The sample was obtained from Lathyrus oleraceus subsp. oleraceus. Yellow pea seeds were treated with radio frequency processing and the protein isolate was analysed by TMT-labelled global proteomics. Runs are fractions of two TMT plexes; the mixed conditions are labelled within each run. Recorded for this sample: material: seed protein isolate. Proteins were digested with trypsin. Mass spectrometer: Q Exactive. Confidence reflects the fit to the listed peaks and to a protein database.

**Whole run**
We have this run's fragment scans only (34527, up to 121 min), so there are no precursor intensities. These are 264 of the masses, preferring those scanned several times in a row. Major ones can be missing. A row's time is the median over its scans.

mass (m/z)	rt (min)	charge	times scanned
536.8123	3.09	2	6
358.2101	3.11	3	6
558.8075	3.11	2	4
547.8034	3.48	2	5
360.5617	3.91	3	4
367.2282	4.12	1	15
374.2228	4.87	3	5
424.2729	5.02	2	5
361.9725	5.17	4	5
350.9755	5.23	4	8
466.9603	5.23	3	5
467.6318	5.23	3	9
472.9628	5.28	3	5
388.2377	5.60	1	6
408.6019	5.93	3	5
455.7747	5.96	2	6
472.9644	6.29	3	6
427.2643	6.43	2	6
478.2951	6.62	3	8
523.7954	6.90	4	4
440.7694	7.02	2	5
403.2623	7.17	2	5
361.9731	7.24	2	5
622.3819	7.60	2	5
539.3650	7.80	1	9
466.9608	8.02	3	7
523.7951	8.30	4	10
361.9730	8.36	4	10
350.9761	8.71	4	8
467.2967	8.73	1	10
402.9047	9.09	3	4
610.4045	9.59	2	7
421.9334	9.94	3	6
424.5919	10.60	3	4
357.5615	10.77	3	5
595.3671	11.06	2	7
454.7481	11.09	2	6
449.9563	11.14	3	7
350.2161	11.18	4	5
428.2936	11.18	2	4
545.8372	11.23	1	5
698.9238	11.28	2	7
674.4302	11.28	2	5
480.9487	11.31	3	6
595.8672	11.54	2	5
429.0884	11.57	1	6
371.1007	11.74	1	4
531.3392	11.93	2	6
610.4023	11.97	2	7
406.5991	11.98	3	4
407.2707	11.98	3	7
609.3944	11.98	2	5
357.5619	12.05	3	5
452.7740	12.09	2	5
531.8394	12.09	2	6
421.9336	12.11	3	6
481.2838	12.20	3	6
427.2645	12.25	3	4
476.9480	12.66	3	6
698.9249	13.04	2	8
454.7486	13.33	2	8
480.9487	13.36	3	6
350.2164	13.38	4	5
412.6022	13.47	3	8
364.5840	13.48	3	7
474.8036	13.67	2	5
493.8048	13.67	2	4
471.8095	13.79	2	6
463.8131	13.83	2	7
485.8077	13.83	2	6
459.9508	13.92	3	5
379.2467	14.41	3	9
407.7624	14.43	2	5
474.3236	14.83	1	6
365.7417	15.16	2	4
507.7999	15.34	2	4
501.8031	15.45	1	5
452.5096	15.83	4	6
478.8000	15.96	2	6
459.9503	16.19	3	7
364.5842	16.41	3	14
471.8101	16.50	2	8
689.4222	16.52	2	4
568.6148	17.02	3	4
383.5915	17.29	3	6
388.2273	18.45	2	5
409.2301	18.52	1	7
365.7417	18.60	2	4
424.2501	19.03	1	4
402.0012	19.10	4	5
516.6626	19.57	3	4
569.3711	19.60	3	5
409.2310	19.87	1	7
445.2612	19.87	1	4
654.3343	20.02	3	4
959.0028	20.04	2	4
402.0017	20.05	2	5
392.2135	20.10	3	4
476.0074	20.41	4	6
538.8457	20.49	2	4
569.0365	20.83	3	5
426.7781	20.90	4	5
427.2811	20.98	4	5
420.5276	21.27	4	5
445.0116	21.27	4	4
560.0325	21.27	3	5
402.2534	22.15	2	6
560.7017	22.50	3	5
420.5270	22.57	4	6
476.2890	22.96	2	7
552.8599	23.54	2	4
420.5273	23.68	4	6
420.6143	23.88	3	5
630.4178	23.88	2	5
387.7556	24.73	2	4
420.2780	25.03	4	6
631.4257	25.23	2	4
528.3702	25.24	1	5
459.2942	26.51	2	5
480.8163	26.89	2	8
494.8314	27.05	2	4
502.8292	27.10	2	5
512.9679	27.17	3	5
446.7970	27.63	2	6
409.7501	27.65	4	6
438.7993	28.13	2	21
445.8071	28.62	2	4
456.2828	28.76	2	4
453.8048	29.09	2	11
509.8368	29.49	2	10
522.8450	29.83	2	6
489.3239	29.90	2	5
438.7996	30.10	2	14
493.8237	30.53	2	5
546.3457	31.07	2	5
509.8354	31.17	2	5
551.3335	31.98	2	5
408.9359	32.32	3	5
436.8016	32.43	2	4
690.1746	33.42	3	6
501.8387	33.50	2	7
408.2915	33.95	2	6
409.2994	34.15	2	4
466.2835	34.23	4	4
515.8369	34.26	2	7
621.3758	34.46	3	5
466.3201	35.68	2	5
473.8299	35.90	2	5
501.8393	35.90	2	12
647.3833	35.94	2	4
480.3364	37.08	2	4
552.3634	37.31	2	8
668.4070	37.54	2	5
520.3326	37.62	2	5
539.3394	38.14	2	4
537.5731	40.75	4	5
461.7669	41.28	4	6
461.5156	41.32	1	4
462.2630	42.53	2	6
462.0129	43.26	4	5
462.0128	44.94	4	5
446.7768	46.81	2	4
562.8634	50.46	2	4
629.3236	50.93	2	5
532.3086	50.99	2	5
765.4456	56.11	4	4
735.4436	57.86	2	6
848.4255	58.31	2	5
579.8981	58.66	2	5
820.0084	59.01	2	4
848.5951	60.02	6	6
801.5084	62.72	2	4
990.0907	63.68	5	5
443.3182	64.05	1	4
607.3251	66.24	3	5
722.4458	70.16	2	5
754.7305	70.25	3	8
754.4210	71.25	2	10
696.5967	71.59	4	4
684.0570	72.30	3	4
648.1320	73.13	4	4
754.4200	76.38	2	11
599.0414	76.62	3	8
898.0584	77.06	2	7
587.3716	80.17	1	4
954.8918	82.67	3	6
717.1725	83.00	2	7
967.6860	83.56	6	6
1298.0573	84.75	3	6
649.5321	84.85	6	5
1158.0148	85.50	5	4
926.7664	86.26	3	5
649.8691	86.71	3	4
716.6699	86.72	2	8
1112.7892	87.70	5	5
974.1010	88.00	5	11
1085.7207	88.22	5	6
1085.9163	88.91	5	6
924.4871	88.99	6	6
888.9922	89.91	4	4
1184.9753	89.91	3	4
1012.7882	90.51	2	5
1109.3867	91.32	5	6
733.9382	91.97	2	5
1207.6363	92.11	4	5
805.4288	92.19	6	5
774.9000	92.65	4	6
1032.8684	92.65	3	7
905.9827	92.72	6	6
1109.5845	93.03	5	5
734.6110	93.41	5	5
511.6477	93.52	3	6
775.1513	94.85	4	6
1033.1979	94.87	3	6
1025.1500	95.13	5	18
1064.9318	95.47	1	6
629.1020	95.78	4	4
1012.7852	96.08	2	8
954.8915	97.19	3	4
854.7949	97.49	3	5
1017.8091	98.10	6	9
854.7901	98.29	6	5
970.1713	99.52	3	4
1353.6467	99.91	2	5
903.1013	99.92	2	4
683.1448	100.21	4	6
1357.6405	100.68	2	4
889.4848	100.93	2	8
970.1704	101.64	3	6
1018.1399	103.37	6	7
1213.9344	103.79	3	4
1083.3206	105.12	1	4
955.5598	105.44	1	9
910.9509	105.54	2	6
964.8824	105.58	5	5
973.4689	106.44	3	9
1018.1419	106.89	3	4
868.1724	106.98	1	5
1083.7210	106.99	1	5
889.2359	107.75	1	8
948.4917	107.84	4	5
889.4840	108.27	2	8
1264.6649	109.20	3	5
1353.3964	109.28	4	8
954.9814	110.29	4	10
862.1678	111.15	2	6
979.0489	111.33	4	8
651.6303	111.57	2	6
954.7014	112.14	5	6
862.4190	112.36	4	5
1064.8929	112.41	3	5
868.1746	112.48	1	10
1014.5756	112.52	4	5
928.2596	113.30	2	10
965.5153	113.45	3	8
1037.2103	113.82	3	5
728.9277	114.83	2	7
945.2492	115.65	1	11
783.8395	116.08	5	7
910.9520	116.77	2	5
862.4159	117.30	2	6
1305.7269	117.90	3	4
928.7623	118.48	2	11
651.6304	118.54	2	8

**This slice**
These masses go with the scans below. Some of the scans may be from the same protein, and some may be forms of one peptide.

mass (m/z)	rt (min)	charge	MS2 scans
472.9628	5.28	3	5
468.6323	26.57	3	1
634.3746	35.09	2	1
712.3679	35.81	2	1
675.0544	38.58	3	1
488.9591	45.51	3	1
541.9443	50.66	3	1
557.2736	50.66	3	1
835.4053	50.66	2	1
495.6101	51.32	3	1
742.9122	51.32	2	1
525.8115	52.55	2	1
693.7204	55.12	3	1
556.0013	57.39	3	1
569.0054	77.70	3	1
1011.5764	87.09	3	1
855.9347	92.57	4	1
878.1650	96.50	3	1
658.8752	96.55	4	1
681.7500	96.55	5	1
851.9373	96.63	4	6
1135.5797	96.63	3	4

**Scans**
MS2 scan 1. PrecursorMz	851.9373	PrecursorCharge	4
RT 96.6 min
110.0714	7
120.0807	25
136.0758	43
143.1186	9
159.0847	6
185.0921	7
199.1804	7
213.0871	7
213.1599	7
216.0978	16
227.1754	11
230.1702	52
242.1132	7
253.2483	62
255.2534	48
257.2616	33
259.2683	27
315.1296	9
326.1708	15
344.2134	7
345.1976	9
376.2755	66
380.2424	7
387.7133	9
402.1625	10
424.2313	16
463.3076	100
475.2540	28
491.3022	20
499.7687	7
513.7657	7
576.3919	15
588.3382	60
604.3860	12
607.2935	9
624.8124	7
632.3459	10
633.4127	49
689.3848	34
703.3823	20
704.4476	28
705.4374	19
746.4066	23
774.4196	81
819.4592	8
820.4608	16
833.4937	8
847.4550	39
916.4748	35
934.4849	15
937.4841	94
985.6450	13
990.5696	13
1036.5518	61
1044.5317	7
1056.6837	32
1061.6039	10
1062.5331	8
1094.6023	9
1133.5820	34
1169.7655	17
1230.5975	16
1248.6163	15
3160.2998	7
Candidates, best first:
  [+229.1629]-NMITGTSQADC[+45.9877]AVLIIDSTTGGFEAGISK[+229.1629] - 90%
Protein: Elongation factor 1-alpha (KIW84_012118, A0A9D5BGT4)
Fragment assignments: 376.2755 (y1); 463.3076 (y2); 576.3919 (y3); 633.4127 (y4); 704.4476 (y5); 833.4937 (y6); 1094.6023 (y9); 344.2134 (b1); 475.2540 (b2); 588.3382 (b3); 689.3848 (b4); 746.4066 (b5); 847.4550 (b6); 934.4849 (b7); 1133.5820 (b9); 1248.6163 (b10); 916.4748 (b7-H2O); 1044.5317 (b8-H2O); 1230.5975 (b10-H2O); 819.4592 (a6); 199.1804 (int(LI-CO)); 213.1599 (int(VL)); 216.0978 (int(SQ)); 227.1754 (int(LI)); 315.1296 (int(QAD)); 402.1625 (int(SQAD)); 120.0807 (Imm-F); 230.1702 (whole tag)

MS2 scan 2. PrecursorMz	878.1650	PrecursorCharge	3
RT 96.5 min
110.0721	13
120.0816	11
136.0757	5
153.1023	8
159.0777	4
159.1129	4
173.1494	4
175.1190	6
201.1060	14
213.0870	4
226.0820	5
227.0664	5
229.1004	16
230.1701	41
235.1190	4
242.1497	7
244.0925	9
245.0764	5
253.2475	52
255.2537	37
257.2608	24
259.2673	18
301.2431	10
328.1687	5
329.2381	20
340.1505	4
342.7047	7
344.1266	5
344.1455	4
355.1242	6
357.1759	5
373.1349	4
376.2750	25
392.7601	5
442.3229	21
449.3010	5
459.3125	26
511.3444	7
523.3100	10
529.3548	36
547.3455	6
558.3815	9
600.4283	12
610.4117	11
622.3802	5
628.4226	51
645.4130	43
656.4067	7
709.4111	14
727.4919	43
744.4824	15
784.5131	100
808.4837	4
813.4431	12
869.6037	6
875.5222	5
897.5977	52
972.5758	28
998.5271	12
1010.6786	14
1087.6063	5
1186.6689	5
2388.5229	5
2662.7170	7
Candidates, best first:
  [+229.1629]-VLSVVGLLQDEVDPMVSVM[+15.9949]K[+229.1629] - 99%
Protein: 26S proteasome regulatory subunit 4 A (KIW84_061794, A0A9D4W3D9)
Fragment assignments: 376.2750 (y1); 523.3100 (y2); 622.3802 (y3); 709.4111 (y4); 808.4837 (y5); 329.2381 (b1); 442.3229 (b2); 529.3548 (b3); 628.4226 (b4); 727.4919 (b5); 784.5131 (b6); 897.5977 (b7); 1010.6786 (b8); 459.3125 (y2-CH4SO); 558.3815 (y3-CH4SO); 645.4130 (y4-CH4SO); 744.4824 (y5-CH4SO); 875.5222 (y6-CH4SO); 972.5758 (y7-CH4SO); 1087.6063 (y8-CH4SO); 1186.6689 (y9-CH4SO); 511.3444 (b3-H2O); 610.4117 (b4-H2O); 301.2431 (a1); 600.4283 (a4); 869.6037 (a7); 201.1060 (int(PM-CO)); 213.0870 (int(DP)); 227.0664 (int(DE-H2O)); 229.1004 (int(PM)); 242.1497 (int(LQ)); 244.0925 (int(QD)); 245.0764 (int(DE)); 328.1687 (int(PMV)); 344.1266 (int(DPM)); 344.1455 (int(DEV)); 355.1242 (int(QDE-H2O)); 357.1759 (int(LQD)); 373.1349 (int(QDE)); 230.1701 (whole tag)

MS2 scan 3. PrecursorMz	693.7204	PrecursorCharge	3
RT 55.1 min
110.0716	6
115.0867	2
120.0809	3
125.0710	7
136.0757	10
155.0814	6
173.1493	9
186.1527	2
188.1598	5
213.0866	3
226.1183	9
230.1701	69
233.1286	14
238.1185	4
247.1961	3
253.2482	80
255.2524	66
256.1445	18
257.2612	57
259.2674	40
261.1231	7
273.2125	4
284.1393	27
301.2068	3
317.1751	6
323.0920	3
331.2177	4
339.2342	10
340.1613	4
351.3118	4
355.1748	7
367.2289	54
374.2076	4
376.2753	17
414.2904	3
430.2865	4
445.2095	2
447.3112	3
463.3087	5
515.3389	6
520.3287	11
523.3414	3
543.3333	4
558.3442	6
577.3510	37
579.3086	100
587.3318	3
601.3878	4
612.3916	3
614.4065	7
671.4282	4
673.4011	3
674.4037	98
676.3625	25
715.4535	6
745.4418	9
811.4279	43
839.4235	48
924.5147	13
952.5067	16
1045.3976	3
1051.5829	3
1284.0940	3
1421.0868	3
Candidates, best first:
  [+229.1629]-HPDPYIVPWAPGGSK[+229.1629] - 99%
Protein: NADH dehydrogenase [ubiquinone] 1 beta subcomplex subunit 9 (KIW84_050111, A0A9D5A8Y8)
Fragment assignments: 376.2753 (y1); 463.3087 (y2); 520.3287 (y3); 577.3510 (y4); 674.4037 (y5); 745.4418 (y6); 367.2289 (b1); 579.3086 (b3); 676.3625 (b4); 839.4235 (b5); 952.5067 (b6); 1051.5829 (b7); 339.2342 (a1); 811.4279 (a5); 924.5147 (a6); 155.0814 (int(PG)); 213.0866 (int(PD)); 226.1183 (int(APG)); 233.1286 (int(PY-CO)); 256.1445 (int(PW-CO)); 261.1231 (int(PY)); 284.1393 (int(PW)); 355.1748 (int(PWA)); 374.2076 (int(PYI)); 110.0716 (Imm-H); 136.0757 (Imm-Y); 230.1701 (whole tag)

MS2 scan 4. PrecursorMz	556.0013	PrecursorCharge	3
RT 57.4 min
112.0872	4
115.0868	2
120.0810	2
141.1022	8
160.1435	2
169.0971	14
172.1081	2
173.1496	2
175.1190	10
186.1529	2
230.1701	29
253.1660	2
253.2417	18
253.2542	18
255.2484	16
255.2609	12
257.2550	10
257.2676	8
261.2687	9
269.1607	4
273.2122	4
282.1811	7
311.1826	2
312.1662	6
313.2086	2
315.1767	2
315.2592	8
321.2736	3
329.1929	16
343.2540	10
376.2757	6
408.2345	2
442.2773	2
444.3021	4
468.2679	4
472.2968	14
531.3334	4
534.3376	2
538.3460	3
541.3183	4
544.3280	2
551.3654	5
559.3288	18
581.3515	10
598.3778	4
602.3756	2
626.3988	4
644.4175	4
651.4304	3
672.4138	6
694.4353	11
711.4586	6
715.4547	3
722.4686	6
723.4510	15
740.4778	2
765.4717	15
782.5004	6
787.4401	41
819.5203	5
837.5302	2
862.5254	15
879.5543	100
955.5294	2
Candidates, best first:
  [+229.1629]-IESLDPALLRPGR - 99%
Protein: 26S proteasome regulatory subunit 4 A (KIW84_061794, A0A9D4W3D9)
Fragment assignments: 175.1190 (y1); 329.1929 (y3); 598.3778 (y5); 711.4586 (y6); 782.5004 (y7); 879.5543 (y8); 343.2540 (b1); 472.2968 (b2); 559.3288 (b3); 672.4138 (b4); 787.4401 (b5); 955.5294 (b7); 311.1826 (y3-H2O); 312.1662 (y3-NH3); 468.2679 (y4-NH3); 581.3515 (y5-NH3); 694.4353 (y6-NH3); 765.4717 (y7-NH3); 862.5254 (y8-NH3); 541.3183 (b3-H2O); 315.2592 (a1); 444.3021 (a2); 531.3334 (a3); 644.4175 (a4); 141.1022 (int(PA-CO)); 169.0971 (int(PA)); 282.1811 (int(PAL)); 551.3654 (int(PALLR)); 112.0872 (Imm-R-NH3); 230.1701 (whole tag)

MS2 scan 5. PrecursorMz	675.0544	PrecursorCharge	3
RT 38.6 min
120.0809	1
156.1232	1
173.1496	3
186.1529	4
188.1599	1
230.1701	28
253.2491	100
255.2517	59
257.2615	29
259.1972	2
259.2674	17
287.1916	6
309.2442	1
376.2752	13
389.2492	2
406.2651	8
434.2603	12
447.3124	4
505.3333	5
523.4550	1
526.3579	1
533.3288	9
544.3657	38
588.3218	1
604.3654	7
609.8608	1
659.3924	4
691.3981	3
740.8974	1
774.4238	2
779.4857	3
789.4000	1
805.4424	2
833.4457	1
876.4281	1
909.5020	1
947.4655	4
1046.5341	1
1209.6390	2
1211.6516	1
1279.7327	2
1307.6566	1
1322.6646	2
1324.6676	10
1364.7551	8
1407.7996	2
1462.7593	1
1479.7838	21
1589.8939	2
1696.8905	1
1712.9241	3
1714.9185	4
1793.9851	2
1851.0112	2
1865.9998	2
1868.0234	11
Candidates, best first:
  [+229.1629]-GFVASNSK[+229.1629]DDPAK[+229.1629] - 99%
Protein: Elongation factor 1-alpha (KIW84_012118, A0A9D5BGT4)
Fragment assignments: 376.2752 (y1); 447.3124 (y2); 544.3657 (y3); 659.3924 (y4); 774.4238 (y5); 609.8608 (y7(2+)); 1589.8939 (y11); 287.1916 (b1); 434.2603 (b2); 533.3288 (b3); 604.3654 (b4); 691.3981 (b5); 805.4424 (b6); 1364.7551 (b9); 1479.7838 (b10); 526.3579 (y3-H2O); 1462.7593 (b10-NH3); 259.1972 (a1); 406.2651 (a2); 505.3333 (a3); 588.3218 (int(K[+229.1629]DD)); 120.0809 (Imm-F); 230.1701 (whole tag)

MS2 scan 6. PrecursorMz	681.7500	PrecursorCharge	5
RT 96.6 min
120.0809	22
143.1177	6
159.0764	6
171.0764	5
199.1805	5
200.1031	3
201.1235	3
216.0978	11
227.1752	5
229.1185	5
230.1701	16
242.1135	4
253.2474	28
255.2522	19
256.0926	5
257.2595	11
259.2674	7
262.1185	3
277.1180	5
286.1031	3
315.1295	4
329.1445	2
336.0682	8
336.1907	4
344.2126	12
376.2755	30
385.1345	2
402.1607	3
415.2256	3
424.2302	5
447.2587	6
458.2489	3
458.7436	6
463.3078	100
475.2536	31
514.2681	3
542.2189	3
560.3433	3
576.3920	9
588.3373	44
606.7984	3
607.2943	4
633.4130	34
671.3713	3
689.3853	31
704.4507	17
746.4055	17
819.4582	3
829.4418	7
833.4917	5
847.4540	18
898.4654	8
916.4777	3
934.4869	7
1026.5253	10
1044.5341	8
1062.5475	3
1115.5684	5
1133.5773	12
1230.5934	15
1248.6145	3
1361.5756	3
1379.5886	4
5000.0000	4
Same neutral mass as scan 1, in a different charge state and at about the same time. The peaks in common include scan 1's b9, b10, y1, y2, y3, y4, y5 and y6.
Candidates, best first:
  [+229.1629]-NMITGTSQADC[+45.9877]AVLIIDSTTGGFEAGISK[+229.1629] - 90%
Protein: Elongation factor 1-alpha (KIW84_012118, A0A9D5BGT4)
Fragment assignments: 376.2755 (y1); 463.3078 (y2); 576.3920 (y3); 633.4130 (y4); 704.4507 (y5); 833.4917 (y6); 344.2126 (b1); 475.2536 (b2); 588.3373 (b3); 689.3853 (b4); 746.4055 (b5); 847.4540 (b6); 934.4869 (b7); 1062.5475 (b8); 1133.5773 (b9); 1248.6145 (b10); 671.3713 (b4-H2O); 829.4418 (b6-H2O); 916.4777 (b7-H2O); 1044.5341 (b8-H2O); 1115.5684 (b9-H2O); 1230.5934 (b10-H2O); 1379.5886 (b11-H2O); 447.2587 (a2); 560.3433 (a3); 819.4582 (a6); 159.0764 (int(TG)); 199.1805 (int(LI-CO)); 200.1031 (int(QA)); 201.1235 (int(IS)); 216.0978 (int(SQ)); 227.1752 (int(LI)); 229.1185 (int(ID)); 262.1185 (int(GGF)); 277.1180 (int(FE)); 315.1295 (int(QAD)); 336.0682 (int(ADC[+45.9877])); 402.1607 (int(SQAD)); 120.0809 (Imm-F); 230.1701 (whole tag)

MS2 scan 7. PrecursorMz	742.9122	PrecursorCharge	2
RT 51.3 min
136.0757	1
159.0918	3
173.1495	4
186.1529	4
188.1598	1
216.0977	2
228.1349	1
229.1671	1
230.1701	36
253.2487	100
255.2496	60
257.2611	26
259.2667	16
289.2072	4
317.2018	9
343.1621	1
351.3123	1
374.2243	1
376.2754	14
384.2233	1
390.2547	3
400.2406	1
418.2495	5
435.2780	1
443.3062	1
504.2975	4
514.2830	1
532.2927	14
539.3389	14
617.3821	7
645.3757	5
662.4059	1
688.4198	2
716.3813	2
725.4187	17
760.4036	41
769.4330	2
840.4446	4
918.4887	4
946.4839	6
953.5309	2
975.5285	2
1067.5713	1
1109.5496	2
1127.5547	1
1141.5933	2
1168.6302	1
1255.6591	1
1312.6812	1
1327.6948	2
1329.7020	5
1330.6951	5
Candidates, best first:
  [+229.1629]-STNLDWYK[+229.1629] - 99%
Protein: Elongation factor 1-alpha (KIW84_012118, A0A9D5BGT4)
Fragment assignments: 376.2754 (y1); 539.3389 (y2); 725.4187 (y3); 840.4446 (y4); 953.5309 (y5); 1067.5713 (y6); 1168.6302 (y7); 317.2018 (b1); 418.2495 (b2); 532.2927 (b3); 645.3757 (b4); 760.4036 (b5); 946.4839 (b6); 1109.5496 (b7); 400.2406 (b2-H2O); 514.2830 (b3-H2O); 289.2072 (a1); 390.2547 (a2); 504.2975 (a3); 617.3821 (a4); 918.4887 (a6); 343.1621 (int(NLD)); 136.0757 (Imm-Y); 159.0918 (Imm-W); 230.1701 (whole tag)

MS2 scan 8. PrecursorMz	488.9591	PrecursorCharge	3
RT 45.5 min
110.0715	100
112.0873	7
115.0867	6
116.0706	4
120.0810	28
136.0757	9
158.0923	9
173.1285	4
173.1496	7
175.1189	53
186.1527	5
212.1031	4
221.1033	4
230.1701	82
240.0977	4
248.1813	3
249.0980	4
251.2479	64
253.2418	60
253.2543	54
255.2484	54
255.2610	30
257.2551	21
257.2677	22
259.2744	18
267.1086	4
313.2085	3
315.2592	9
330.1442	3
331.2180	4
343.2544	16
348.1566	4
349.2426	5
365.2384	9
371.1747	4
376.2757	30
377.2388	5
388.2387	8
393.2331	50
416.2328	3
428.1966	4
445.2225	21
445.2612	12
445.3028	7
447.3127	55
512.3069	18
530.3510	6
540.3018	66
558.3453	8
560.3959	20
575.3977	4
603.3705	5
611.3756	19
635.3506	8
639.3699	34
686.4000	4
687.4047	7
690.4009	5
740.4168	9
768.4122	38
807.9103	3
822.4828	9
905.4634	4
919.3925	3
Candidates, best first:
  [+229.1629]-YFVEHIAK[+229.1629] - 99%
Protein: malate dehydrogenase (KIW84_057635, A0A9D4X2Q7)
Fragment assignments: 376.2757 (y1); 447.3127 (y2); 560.3959 (y3); 393.2331 (b1); 540.3018 (b2); 639.3699 (b3); 768.4122 (b4); 905.4634 (b5); 365.2384 (a1); 512.3069 (a2); 611.3756 (a3); 740.4168 (a4); 249.0980 (int(EH-H2O)); 267.1086 (int(EH)); 110.0715 (Imm-H); 120.0810 (Imm-F); 136.0757 (Imm-Y); 230.1701 (whole tag)

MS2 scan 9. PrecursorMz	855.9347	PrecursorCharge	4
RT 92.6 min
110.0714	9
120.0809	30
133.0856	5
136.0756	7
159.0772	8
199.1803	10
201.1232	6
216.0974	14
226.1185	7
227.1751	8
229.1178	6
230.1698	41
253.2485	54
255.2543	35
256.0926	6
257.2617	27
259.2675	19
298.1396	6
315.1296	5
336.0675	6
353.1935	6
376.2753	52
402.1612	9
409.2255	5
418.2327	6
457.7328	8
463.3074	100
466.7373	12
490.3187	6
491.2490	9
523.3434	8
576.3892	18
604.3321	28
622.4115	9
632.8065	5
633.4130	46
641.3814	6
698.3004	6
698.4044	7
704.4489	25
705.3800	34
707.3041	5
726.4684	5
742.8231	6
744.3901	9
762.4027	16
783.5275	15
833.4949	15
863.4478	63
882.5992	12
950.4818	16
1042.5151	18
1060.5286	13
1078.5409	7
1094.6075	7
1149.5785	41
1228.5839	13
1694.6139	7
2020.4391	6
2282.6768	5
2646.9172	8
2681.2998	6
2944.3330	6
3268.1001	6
Relative to scan 1, the neutral mass is about 15.99 Da heavier. The peaks in common include scan 1's y1, y2, y3, y4, y5, y6 and y9. Moved by the same mass: scan 1's b2 to 491.2490, b3 to 604.3321, b4 to 705.3800, b5 to 762.4027, b6 to 863.4478.
Candidates, best first:
  [+229.1629]-NM[+15.9949]ITGTSQADC[+45.9877]AVLIIDSTTGGFEAGISK[+229.1629] - 90%
Protein: Elongation factor 1-alpha (KIW84_012118, A0A9D5BGT4)
Fragment assignments: 376.2753 (y1); 463.3074 (y2); 576.3892 (y3); 633.4130 (y4); 704.4489 (y5); 833.4949 (y6); 1094.6075 (y9); 491.2490 (b2); 604.3321 (b3); 705.3800 (b4); 762.4027 (b5); 863.4478 (b6); 950.4818 (b7); 1078.5409 (b8); 1149.5785 (b9); 641.3814 (b4-CH4SO); 698.4044 (b5-CH4SO); 744.3901 (b5-H2O); 1060.5286 (b8-H2O); 159.0772 (int(TG)); 199.1803 (int(LI-CO)); 201.1232 (int(IS)); 216.0974 (int(SQ)); 227.1751 (int(LI)); 229.1178 (int(ID)); 315.1296 (int(QAD)); 336.0675 (int(ADC[+45.9877])); 402.1612 (int(SQAD)); 120.0809 (Imm-F); 230.1698 (whole tag)

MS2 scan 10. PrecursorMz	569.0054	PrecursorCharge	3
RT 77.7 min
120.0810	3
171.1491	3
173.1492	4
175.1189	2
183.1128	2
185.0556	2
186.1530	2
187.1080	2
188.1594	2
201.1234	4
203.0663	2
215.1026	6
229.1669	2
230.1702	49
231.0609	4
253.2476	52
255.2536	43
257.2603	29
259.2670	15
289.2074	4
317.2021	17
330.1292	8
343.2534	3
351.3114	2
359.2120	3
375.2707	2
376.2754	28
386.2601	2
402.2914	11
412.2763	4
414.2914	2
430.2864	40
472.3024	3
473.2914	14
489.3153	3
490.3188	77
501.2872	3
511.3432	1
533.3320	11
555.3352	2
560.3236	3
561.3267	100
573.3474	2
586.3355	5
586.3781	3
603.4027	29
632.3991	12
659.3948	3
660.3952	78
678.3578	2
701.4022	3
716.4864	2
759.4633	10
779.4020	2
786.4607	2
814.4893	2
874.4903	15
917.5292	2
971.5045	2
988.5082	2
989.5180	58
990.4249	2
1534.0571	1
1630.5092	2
Candidates, best first:
  [+229.1629]-SLMVVDDLLNK[+229.1629] - 99%
Protein: Homoserine dehydrogenase (KIW84_053268, A0A9D4WQ07)
Fragment assignments: 376.2754 (y1); 490.3188 (y2); 603.4027 (y3); 716.4864 (y4); 317.2021 (b1); 430.2864 (b2); 561.3267 (b3); 660.3952 (b4); 759.4633 (b5); 874.4903 (b6); 989.5180 (b7); 473.2914 (y2-NH3); 586.3781 (y3-NH3); 814.4893 (y5-NH3); 412.2763 (b2-H2O); 971.5045 (b7-H2O); 289.2074 (a1); 402.2914 (a2); 533.3320 (a3); 632.3991 (a4); 187.1080 (int(VD-CO)); 203.0663 (int(DD-CO)); 215.1026 (int(VD)); 231.0609 (int(DD)); 330.1292 (int(VDD)); 230.1702 (whole tag)

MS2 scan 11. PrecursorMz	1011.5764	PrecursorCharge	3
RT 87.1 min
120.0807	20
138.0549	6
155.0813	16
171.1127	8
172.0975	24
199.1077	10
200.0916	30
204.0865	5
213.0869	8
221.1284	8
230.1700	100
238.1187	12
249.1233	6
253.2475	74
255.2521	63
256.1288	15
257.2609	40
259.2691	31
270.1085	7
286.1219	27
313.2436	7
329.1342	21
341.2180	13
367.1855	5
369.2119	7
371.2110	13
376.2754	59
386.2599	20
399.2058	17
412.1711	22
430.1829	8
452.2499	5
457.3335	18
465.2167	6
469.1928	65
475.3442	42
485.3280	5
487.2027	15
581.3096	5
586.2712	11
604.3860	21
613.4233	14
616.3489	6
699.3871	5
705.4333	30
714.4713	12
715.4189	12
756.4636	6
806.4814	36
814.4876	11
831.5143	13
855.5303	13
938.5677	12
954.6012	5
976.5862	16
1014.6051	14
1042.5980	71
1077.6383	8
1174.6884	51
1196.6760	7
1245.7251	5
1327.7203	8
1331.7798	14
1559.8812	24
Candidates, best first:
  [+229.1629]-VETGVVK[+100.0160]PGMLVTFAPTGLTTEVK[+229.1629] - 90%
Protein: Elongation factor 1-alpha (KIW84_012118, A0A9D5BGT4)
Fragment assignments: 376.2754 (y1); 475.3442 (y2); 604.3860 (y3); 705.4333 (y4); 806.4814 (y5); 976.5862 (y7); 1077.6383 (y8); 1174.6884 (y9); 1245.7251 (y10); 616.3489 (b4); 715.4189 (b5); 814.4876 (b6); 1042.5980 (b7); 1196.6760 (b9); 1327.7203 (b10); 457.3335 (y2-H2O); 1014.6051 (a7); 238.1187 (int(PTG-H2O)); 256.1288 (int(PTG)); 286.1219 (int(PGM)); 369.2119 (int(PTGL)); 399.2058 (int(PGML)); 120.0807 (Imm-F); 230.1700 (whole tag)

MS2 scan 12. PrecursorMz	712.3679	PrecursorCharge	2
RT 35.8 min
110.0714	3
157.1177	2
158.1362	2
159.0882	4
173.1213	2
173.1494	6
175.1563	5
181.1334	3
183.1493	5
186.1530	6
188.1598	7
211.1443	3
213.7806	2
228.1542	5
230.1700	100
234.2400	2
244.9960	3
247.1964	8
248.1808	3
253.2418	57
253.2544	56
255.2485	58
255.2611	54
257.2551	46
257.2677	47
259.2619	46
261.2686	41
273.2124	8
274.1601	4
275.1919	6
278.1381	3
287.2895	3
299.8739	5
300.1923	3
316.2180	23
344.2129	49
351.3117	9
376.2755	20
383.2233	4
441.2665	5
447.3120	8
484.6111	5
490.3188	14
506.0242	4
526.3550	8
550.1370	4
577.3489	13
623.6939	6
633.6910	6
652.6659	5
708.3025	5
Candidates, best first: unassigned

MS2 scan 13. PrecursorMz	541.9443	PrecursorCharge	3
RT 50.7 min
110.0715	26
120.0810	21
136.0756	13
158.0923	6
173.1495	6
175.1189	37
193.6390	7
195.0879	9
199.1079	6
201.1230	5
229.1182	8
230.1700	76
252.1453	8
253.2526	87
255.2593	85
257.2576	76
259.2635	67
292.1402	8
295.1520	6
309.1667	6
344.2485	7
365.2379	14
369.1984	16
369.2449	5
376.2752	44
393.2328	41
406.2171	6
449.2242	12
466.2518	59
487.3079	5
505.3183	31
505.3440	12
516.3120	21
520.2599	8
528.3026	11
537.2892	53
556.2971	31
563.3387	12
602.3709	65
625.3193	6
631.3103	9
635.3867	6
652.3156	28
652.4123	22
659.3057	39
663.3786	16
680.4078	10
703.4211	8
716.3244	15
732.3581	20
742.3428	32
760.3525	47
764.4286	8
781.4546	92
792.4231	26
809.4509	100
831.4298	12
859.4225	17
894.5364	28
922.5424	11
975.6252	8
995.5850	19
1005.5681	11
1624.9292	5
Candidates, best first:
  [+229.1629]-YYCTVIDAPGHR - 90%
Protein: Elongation factor 1-alpha (KIW84_012118, A0A9D5BGT4)
Fragment assignments: 175.1189 (y1); 369.1984 (y3); 466.2518 (y4); 537.2892 (y5); 652.3156 (y6); 393.2328 (b1); 556.2971 (b2); 659.3057 (b3); 760.3525 (b4); 859.4225 (b5); 158.0923 (y1-NH3); 295.1520 (y2-NH3); 449.2242 (y4-NH3); 520.2599 (y5-NH3); 742.3428 (b4-H2O); 365.2379 (a1); 528.3026 (a2); 631.3103 (a3); 732.3581 (a4); 831.4298 (a5); 292.1402 (int(PGH)); 110.0715 (Imm-H); 136.0756 (Imm-Y); 230.1700 (whole tag)

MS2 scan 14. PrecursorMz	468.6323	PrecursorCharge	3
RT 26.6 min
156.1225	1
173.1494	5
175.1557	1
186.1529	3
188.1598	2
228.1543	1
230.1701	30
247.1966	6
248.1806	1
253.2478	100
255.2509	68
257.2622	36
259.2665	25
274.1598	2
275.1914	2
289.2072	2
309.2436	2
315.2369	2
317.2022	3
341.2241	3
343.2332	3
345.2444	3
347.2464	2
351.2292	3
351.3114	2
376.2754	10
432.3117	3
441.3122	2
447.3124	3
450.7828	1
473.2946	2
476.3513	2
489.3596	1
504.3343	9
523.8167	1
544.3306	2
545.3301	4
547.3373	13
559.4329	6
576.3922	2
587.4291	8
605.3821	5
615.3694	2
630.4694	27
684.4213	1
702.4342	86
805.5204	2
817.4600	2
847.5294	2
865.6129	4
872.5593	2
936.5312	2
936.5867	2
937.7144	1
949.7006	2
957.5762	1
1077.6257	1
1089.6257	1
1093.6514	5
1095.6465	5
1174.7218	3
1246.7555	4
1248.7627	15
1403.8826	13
Candidates, best first:
  [+229.1629]-K[+229.1629]DPTGAK[+229.1629] - 99%
Protein: Elongation factor 1-alpha (KIW84_012118, A0A9D5BGT4)
Fragment assignments: 376.2754 (y1); 447.3124 (y2); 504.3343 (y3); 605.3821 (y4); 702.4342 (y5); 817.4600 (y6); 587.4291 (b1); 450.7828 (b4(2+)); 957.5762 (b5); 684.4213 (y5-H2O); 559.4329 (a1); 1403.8826 (p); 230.1701 (whole tag)

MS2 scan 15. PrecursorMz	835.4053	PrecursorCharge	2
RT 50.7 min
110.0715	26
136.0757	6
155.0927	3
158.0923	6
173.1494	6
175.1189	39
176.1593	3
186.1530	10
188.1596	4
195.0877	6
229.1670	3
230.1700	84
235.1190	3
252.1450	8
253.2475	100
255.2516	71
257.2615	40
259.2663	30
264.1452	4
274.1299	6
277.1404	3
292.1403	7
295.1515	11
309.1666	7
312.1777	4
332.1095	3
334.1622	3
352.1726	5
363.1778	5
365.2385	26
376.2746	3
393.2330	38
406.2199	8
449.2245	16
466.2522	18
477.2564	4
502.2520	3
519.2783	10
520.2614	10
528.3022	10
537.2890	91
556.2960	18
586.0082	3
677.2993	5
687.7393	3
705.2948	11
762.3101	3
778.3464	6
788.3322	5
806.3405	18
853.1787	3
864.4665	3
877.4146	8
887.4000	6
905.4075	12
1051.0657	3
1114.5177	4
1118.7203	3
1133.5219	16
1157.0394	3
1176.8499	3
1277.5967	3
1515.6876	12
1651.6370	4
Compared with scan 13, the neutral mass is about 45.98 Da heavier. Recurring here: that scan's b1, b2, y1, y4 and y5. Shifted by that mass: scan 13's b3 to 705.2948, b4 to 806.3405, b5 to 905.4075.
Candidates, best first:
  [+229.1629]-YYC[+45.9877]TVIDAPGHR - 90%
Protein: Elongation factor 1-alpha (KIW84_012118, A0A9D5BGT4)
Fragment assignments: 175.1189 (y1); 312.1777 (y2); 466.2522 (y4); 537.2890 (y5); 864.4665 (y8); 1114.5177 (y10); 393.2330 (b1); 556.2960 (b2); 705.2948 (b3); 806.3405 (b4); 905.4075 (b5); 1133.5219 (b7); 158.0923 (y1-NH3); 295.1515 (y2-NH3); 352.1726 (y3-NH3); 449.2245 (y4-NH3); 520.2614 (y5-NH3); 788.3322 (b4-H2O); 887.4000 (b5-H2O); 365.2385 (a1); 528.3022 (a2); 677.2993 (a3); 778.3464 (a4); 877.4146 (a5); 195.0877 (int(GH)); 292.1403 (int(PGH)); 363.1778 (int(APGH)); 110.0715 (Imm-H); 136.0757 (Imm-Y); 230.1700 (whole tag)

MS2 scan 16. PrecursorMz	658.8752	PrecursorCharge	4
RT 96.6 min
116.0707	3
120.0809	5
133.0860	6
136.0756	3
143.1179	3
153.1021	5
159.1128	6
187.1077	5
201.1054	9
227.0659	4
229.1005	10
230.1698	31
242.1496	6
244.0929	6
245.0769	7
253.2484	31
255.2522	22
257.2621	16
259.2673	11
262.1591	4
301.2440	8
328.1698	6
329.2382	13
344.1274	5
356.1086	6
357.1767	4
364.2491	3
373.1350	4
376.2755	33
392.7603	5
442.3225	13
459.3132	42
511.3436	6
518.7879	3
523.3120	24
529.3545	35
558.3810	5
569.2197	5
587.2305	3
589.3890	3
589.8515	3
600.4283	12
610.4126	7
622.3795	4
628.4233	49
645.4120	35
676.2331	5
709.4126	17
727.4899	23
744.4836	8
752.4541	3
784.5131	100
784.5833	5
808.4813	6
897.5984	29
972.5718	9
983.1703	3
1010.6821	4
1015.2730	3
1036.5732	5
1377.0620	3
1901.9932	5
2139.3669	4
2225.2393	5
Same neutral mass as scan 2, in a different charge state and at about the same time. The peaks in common include that scan's b6, b7, b8, y1, y2, y3, y4 and y5.
Candidates, best first:
  [+229.1629]-VLSVVGLLQDEVDPMVSVM[+15.9949]K[+229.1629] - 99%
Protein: 26S proteasome regulatory subunit 4 A (KIW84_061794, A0A9D4W3D9)
Fragment assignments: 376.2755 (y1); 523.3120 (y2); 262.1591 (y2(2+)); 622.3795 (y3); 709.4126 (y4); 808.4813 (y5); 1036.5732 (y7); 518.7879 (y7(2+)); 329.2382 (b1); 442.3225 (b2); 529.3545 (b3); 628.4233 (b4); 727.4899 (b5); 784.5131 (b6); 897.5984 (b7); 1010.6821 (b8); 459.3132 (y2-CH4SO); 558.3810 (y3-CH4SO); 645.4120 (y4-CH4SO); 744.4836 (y5-CH4SO); 972.5718 (y7-CH4SO); 511.3436 (b3-H2O); 610.4126 (b4-H2O); 301.2440 (a1); 600.4283 (a4); 159.1128 (int(SV-CO)); 187.1077 (int(SV)); 201.1054 (int(PM-CO)); 227.0659 (int(DE-H2O)); 229.1005 (int(PM)); 242.1496 (int(LQ)); 244.0929 (int(QD)); 245.0769 (int(DE)); 328.1698 (int(PMV)); 344.1274 (int(DPM)); 357.1767 (int(LQD)); 373.1350 (int(QDE)); 230.1698 (whole tag)

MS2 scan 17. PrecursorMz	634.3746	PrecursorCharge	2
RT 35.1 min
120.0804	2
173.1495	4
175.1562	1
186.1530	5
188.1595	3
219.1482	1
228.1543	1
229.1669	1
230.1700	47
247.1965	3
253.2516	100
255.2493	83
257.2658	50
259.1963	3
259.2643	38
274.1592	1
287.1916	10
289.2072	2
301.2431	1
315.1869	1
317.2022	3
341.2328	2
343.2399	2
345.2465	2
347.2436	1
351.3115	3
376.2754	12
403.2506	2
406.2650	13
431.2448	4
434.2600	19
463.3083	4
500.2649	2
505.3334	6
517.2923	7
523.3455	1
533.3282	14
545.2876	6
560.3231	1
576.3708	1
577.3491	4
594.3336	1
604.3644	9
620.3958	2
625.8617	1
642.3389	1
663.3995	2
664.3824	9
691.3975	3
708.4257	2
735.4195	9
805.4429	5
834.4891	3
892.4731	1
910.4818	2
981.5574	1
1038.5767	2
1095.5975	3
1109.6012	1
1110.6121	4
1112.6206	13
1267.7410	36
Relative to scan 5, this peptide measures about 755.41 Da lighter. Shared peaks include that scan's b1, b2, b3, b4, b5, b6 and y1. Shifted by that mass: scan 5's y11 to 834.4891 (y6 here).
Candidates, best first:
  [+229.1629]-GFVASNSK[+229.1629] - 99%
Protein: Elongation factor 1-alpha (KIW84_012118, A0A9D5BGT4)
Fragment assignments: 376.2754 (y1); 463.3083 (y2); 577.3491 (y3); 664.3824 (y4); 735.4195 (y5); 834.4891 (y6); 981.5574 (y7); 287.1916 (b1); 434.2600 (b2); 533.3282 (b3); 604.3644 (b4); 691.3975 (b5); 805.4429 (b6); 892.4731 (b7); 560.3231 (y3-NH3); 259.1963 (a1); 406.2650 (a2); 505.3334 (a3); 576.3708 (a4); 663.3995 (a5); 625.8617 (p-NH3(2+)); 1267.7410 (p); 120.0804 (Imm-F); 230.1700 (whole tag)

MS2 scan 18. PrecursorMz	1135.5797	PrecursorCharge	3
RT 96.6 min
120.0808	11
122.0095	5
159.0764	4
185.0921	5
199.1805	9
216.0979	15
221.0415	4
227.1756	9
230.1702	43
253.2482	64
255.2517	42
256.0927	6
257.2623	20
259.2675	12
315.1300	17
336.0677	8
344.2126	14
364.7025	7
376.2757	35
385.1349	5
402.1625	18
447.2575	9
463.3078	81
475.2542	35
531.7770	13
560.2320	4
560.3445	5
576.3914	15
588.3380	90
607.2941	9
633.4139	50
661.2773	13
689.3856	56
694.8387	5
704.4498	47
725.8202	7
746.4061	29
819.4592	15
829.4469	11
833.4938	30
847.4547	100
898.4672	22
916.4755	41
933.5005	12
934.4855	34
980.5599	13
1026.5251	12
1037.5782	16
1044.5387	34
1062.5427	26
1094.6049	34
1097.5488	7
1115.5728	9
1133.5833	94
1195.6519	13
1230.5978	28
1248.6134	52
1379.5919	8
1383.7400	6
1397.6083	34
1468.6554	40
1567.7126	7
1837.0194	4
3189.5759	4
The same neutral mass as scan 1, in a different charge state and at about the same time. Recurring here: scan 1's b10, y1, y2, y3, y4, y5, y6 and y9.
Candidates, best first:
  [+229.1629]-NMITGTSQADC[+45.9877]AVLIIDSTTGGFEAGISK[+229.1629] - 90%
Protein: Elongation factor 1-alpha (KIW84_012118, A0A9D5BGT4)
Fragment assignments: 376.2757 (y1); 463.3078 (y2); 576.3914 (y3); 633.4139 (y4); 704.4498 (y5); 833.4938 (y6); 980.5599 (y7); 1037.5782 (y8); 1094.6049 (y9); 1195.6519 (y10); 1383.7400 (y12); 344.2126 (b1); 475.2542 (b2); 588.3380 (b3); 689.3856 (b4); 746.4061 (b5); 847.4547 (b6); 934.4855 (b7); 1062.5427 (b8); 1133.5833 (b9); 1248.6134 (b10); 1397.6083 (b11); 1468.6554 (b12); 1567.7126 (b13); 829.4469 (b6-H2O); 916.4755 (b7-H2O); 1044.5387 (b8-H2O); 1115.5728 (b9-H2O); 1230.5978 (b10-H2O); 1379.5919 (b11-H2O); 447.2575 (a2); 560.3445 (a3); 819.4592 (a6); 159.0764 (int(TG)); 199.1805 (int(LI-CO)); 216.0979 (int(SQ)); 221.0415 (int(C[+45.9877]A)); 227.1756 (int(LI)); 315.1300 (int(QAD)); 336.0677 (int(ADC[+45.9877])); 402.1625 (int(SQAD)); 120.0808 (Imm-F); 230.1702 (whole tag)

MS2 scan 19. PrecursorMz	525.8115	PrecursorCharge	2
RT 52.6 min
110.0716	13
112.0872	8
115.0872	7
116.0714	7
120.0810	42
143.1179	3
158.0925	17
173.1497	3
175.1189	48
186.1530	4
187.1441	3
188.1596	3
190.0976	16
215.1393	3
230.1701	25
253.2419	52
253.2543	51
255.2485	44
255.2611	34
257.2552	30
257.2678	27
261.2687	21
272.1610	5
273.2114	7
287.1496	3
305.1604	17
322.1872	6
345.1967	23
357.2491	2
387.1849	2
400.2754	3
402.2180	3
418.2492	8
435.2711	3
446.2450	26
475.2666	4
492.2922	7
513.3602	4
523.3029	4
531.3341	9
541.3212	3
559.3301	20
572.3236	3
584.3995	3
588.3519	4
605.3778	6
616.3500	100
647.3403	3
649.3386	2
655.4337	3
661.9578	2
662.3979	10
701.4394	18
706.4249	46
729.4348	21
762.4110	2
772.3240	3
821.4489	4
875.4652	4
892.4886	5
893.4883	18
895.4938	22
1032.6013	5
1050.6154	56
Candidates, best first:
  [+229.1629]-DTLGIFR - 70%
  [+229.1629]-DTLGLFR - 30%
Mass alone cannot separate the I and L versions.
Protein: serine--tRNA ligase (KIW84_064047, A0A9D5AAJ3)
Fragment assignments (top candidate): 175.1189 (y1); 322.1872 (y2); 435.2711 (y3); 492.2922 (y4); 605.3778 (y5); 706.4249 (y6); 345.1967 (b1); 446.2450 (b2); 559.3301 (b3); 616.3500 (b4); 729.4348 (b5); 158.0925 (y1-NH3); 305.1604 (y2-NH3); 475.2666 (y4-NH3); 588.3519 (y5-NH3); 541.3212 (b3-H2O); 418.2492 (a2); 531.3341 (a3); 701.4394 (a5); 1050.6154 (p); 187.1441 (int(TL-CO)); 215.1393 (int(TL)); 272.1610 (int(TLG)); 112.0872 (Imm-R-NH3); 120.0810 (Imm-F); 230.1701 (whole tag)

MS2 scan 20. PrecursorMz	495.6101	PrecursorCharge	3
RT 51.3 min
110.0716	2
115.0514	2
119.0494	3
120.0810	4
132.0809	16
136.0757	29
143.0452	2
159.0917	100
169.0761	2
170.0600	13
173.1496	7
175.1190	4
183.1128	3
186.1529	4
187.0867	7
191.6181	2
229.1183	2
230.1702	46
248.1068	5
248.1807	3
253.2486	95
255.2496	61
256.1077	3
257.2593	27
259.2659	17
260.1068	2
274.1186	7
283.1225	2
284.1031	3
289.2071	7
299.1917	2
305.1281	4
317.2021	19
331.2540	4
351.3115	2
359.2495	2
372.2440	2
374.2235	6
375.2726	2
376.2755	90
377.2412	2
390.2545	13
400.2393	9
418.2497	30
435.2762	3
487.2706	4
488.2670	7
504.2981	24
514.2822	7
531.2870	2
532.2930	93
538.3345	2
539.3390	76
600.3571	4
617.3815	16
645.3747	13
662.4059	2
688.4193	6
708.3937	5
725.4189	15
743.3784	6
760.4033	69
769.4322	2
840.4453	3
The same neutral mass as scan 7, in a different charge state and at about the same time. Recurring here: scan 7's b2, b3, b4, b5, y1, y2, y3 and y4.
Candidates, best first:
  [+229.1629]-STNLDWYK[+229.1629] - 99%
Protein: Elongation factor 1-alpha (KIW84_012118, A0A9D5BGT4)
Fragment assignments: 376.2755 (y1); 539.3390 (y2); 725.4189 (y3); 840.4453 (y4); 317.2021 (b1); 418.2497 (b2); 532.2930 (b3); 645.3747 (b4); 760.4033 (b5); 359.2495 (y1-NH3); 708.3937 (y3-NH3); 400.2393 (b2-H2O); 514.2822 (b3-H2O); 743.3784 (b5-NH3); 289.2071 (a1); 390.2545 (a2); 504.2981 (a3); 617.3815 (a4); 229.1183 (int(LD)); 136.0757 (Imm-Y); 159.0917 (Imm-W); 230.1702 (whole tag)

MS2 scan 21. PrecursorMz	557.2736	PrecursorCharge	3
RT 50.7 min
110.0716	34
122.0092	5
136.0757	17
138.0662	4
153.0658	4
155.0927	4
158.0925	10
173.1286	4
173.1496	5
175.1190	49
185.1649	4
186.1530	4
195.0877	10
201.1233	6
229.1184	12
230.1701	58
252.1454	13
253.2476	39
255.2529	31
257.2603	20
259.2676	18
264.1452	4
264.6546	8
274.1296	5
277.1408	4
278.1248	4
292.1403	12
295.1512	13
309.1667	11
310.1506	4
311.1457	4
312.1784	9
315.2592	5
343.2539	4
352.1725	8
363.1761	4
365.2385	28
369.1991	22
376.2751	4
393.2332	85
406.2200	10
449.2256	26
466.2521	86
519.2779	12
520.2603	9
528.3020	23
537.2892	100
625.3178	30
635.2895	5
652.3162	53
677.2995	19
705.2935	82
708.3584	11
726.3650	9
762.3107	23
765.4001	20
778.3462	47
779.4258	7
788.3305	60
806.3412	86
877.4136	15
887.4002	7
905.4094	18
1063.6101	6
Same neutral mass as scan 15, at another charge and at about the same time. The peaks in common include scan 15's b1, b3, b4, b5, y1, y2, y4 and y5.
Candidates, best first:
  [+229.1629]-YYC[+45.9877]TVIDAPGHR - 90%
Protein: Elongation factor 1-alpha (KIW84_012118, A0A9D5BGT4)
Fragment assignments: 175.1190 (y1); 312.1784 (y2); 369.1991 (y3); 466.2521 (y4); 537.2892 (y5); 652.3162 (y6); 765.4001 (y7); 393.2332 (b1); 705.2935 (b3); 806.3412 (b4); 905.4094 (b5); 158.0925 (y1-NH3); 295.1512 (y2-NH3); 352.1725 (y3-NH3); 449.2256 (y4-NH3); 520.2603 (y5-NH3); 635.2895 (y6-NH3); 788.3305 (b4-H2O); 887.4002 (b5-H2O); 365.2385 (a1); 528.3020 (a2); 677.2995 (a3); 778.3462 (a4); 877.4136 (a5); 173.1286 (int(TV-CO)); 195.0877 (int(GH)); 201.1233 (int(TV)); 229.1184 (int(ID)); 292.1403 (int(PGH)); 363.1761 (int(APGH)); 110.0716 (Imm-H); 136.0757 (Imm-Y); 230.1701 (whole tag)

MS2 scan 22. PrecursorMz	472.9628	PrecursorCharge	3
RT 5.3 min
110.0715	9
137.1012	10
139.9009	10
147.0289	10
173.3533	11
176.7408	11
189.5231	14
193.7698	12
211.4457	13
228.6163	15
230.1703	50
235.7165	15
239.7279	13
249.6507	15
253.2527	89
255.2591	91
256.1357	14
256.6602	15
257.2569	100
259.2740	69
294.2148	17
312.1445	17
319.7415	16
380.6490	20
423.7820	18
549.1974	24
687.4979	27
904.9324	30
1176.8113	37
Candidates, best first: no confident match

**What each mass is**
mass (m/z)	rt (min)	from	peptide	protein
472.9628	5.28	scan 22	unknown	-
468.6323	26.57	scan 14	[+229.1629]-K[+229.1629]DPTGAK[+229.1629]	Elongation factor 1-alpha (A0A9D5BGT4)
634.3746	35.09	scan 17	[+229.1629]-GFVASNSK[+229.1629]	Elongation factor 1-alpha (A0A9D5BGT4)
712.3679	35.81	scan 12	unknown	-
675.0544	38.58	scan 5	[+229.1629]-GFVASNSK[+229.1629]DDPAK[+229.1629]	Elongation factor 1-alpha (A0A9D5BGT4)
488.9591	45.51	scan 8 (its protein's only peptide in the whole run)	[+229.1629]-YFVEHIAK[+229.1629]	malate dehydrogenase (A0A9D4X2Q7) (rests on one peptide)
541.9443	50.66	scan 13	[+229.1629]-YYCTVIDAPGHR	Elongation factor 1-alpha (A0A9D5BGT4)
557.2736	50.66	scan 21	[+229.1629]-YYC[+45.9877]TVIDAPGHR	Elongation factor 1-alpha (A0A9D5BGT4)
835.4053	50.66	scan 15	[+229.1629]-YYC[+45.9877]TVIDAPGHR	Elongation factor 1-alpha (A0A9D5BGT4)
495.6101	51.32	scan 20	[+229.1629]-STNLDWYK[+229.1629]	Elongation factor 1-alpha (A0A9D5BGT4)
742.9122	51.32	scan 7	[+229.1629]-STNLDWYK[+229.1629]	Elongation factor 1-alpha (A0A9D5BGT4)
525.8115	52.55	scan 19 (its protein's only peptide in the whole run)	[+229.1629]-DTLGIFR (I or L uncertain)	serine--tRNA ligase (A0A9D5AAJ3) (rests on one peptide)
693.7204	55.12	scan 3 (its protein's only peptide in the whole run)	[+229.1629]-HPDPYIVPWAPGGSK[+229.1629]	NADH dehydrogenase [ubiquinone] 1 beta subcomplex subunit 9 (A0A9D5A8Y8) (rests on one peptide)
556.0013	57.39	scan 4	[+229.1629]-IESLDPALLRPGR	26S proteasome regulatory subunit 4 A (A0A9D4W3D9)
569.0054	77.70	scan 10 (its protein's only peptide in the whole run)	[+229.1629]-SLMVVDDLLNK[+229.1629]	Homoserine dehydrogenase (A0A9D4WQ07) (rests on one peptide)
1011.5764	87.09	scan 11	[+229.1629]-VETGVVK[+100.0160]PGMLVTFAPTGLTTEVK[+229.1629]	Elongation factor 1-alpha (A0A9D5BGT4)
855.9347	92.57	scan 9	[+229.1629]-NM[+15.9949]ITGTSQADC[+45.9877]AVLIIDSTTGGFEAGISK[+229.1629]	Elongation factor 1-alpha (A0A9D5BGT4)
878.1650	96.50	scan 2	[+229.1629]-VLSVVGLLQDEVDPMVSVM[+15.9949]K[+229.1629]	26S proteasome regulatory subunit 4 A (A0A9D4W3D9)
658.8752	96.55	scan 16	[+229.1629]-VLSVVGLLQDEVDPMVSVM[+15.9949]K[+229.1629]	26S proteasome regulatory subunit 4 A (A0A9D4W3D9)
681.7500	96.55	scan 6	[+229.1629]-NMITGTSQADC[+45.9877]AVLIIDSTTGGFEAGISK[+229.1629]	Elongation factor 1-alpha (A0A9D5BGT4)
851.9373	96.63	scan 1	[+229.1629]-NMITGTSQADC[+45.9877]AVLIIDSTTGGFEAGISK[+229.1629]	Elongation factor 1-alpha (A0A9D5BGT4)
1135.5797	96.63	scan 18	[+229.1629]-NMITGTSQADC[+45.9877]AVLIIDSTTGGFEAGISK[+229.1629]	Elongation factor 1-alpha (A0A9D5BGT4)

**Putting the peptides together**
- Scans 1, 5, 6, 7, 9, 11, 13, 14, 15, 17, 18, 20 and 21: 7 peptides of Elongation factor 1-alpha (KIW84_012118, A0A9D5BGT4). These scans cover residues 85-96, 101-129, 205-212, 255-278, 311-323 and 432-438 of its 447 residues.
- Scans 2, 4 and 16: 2 peptides of 26S proteasome regulatory subunit 4 A (KIW84_061794, A0A9D4W3D9). These scans cover residues 162-181 and 340-352 of its 446 residues.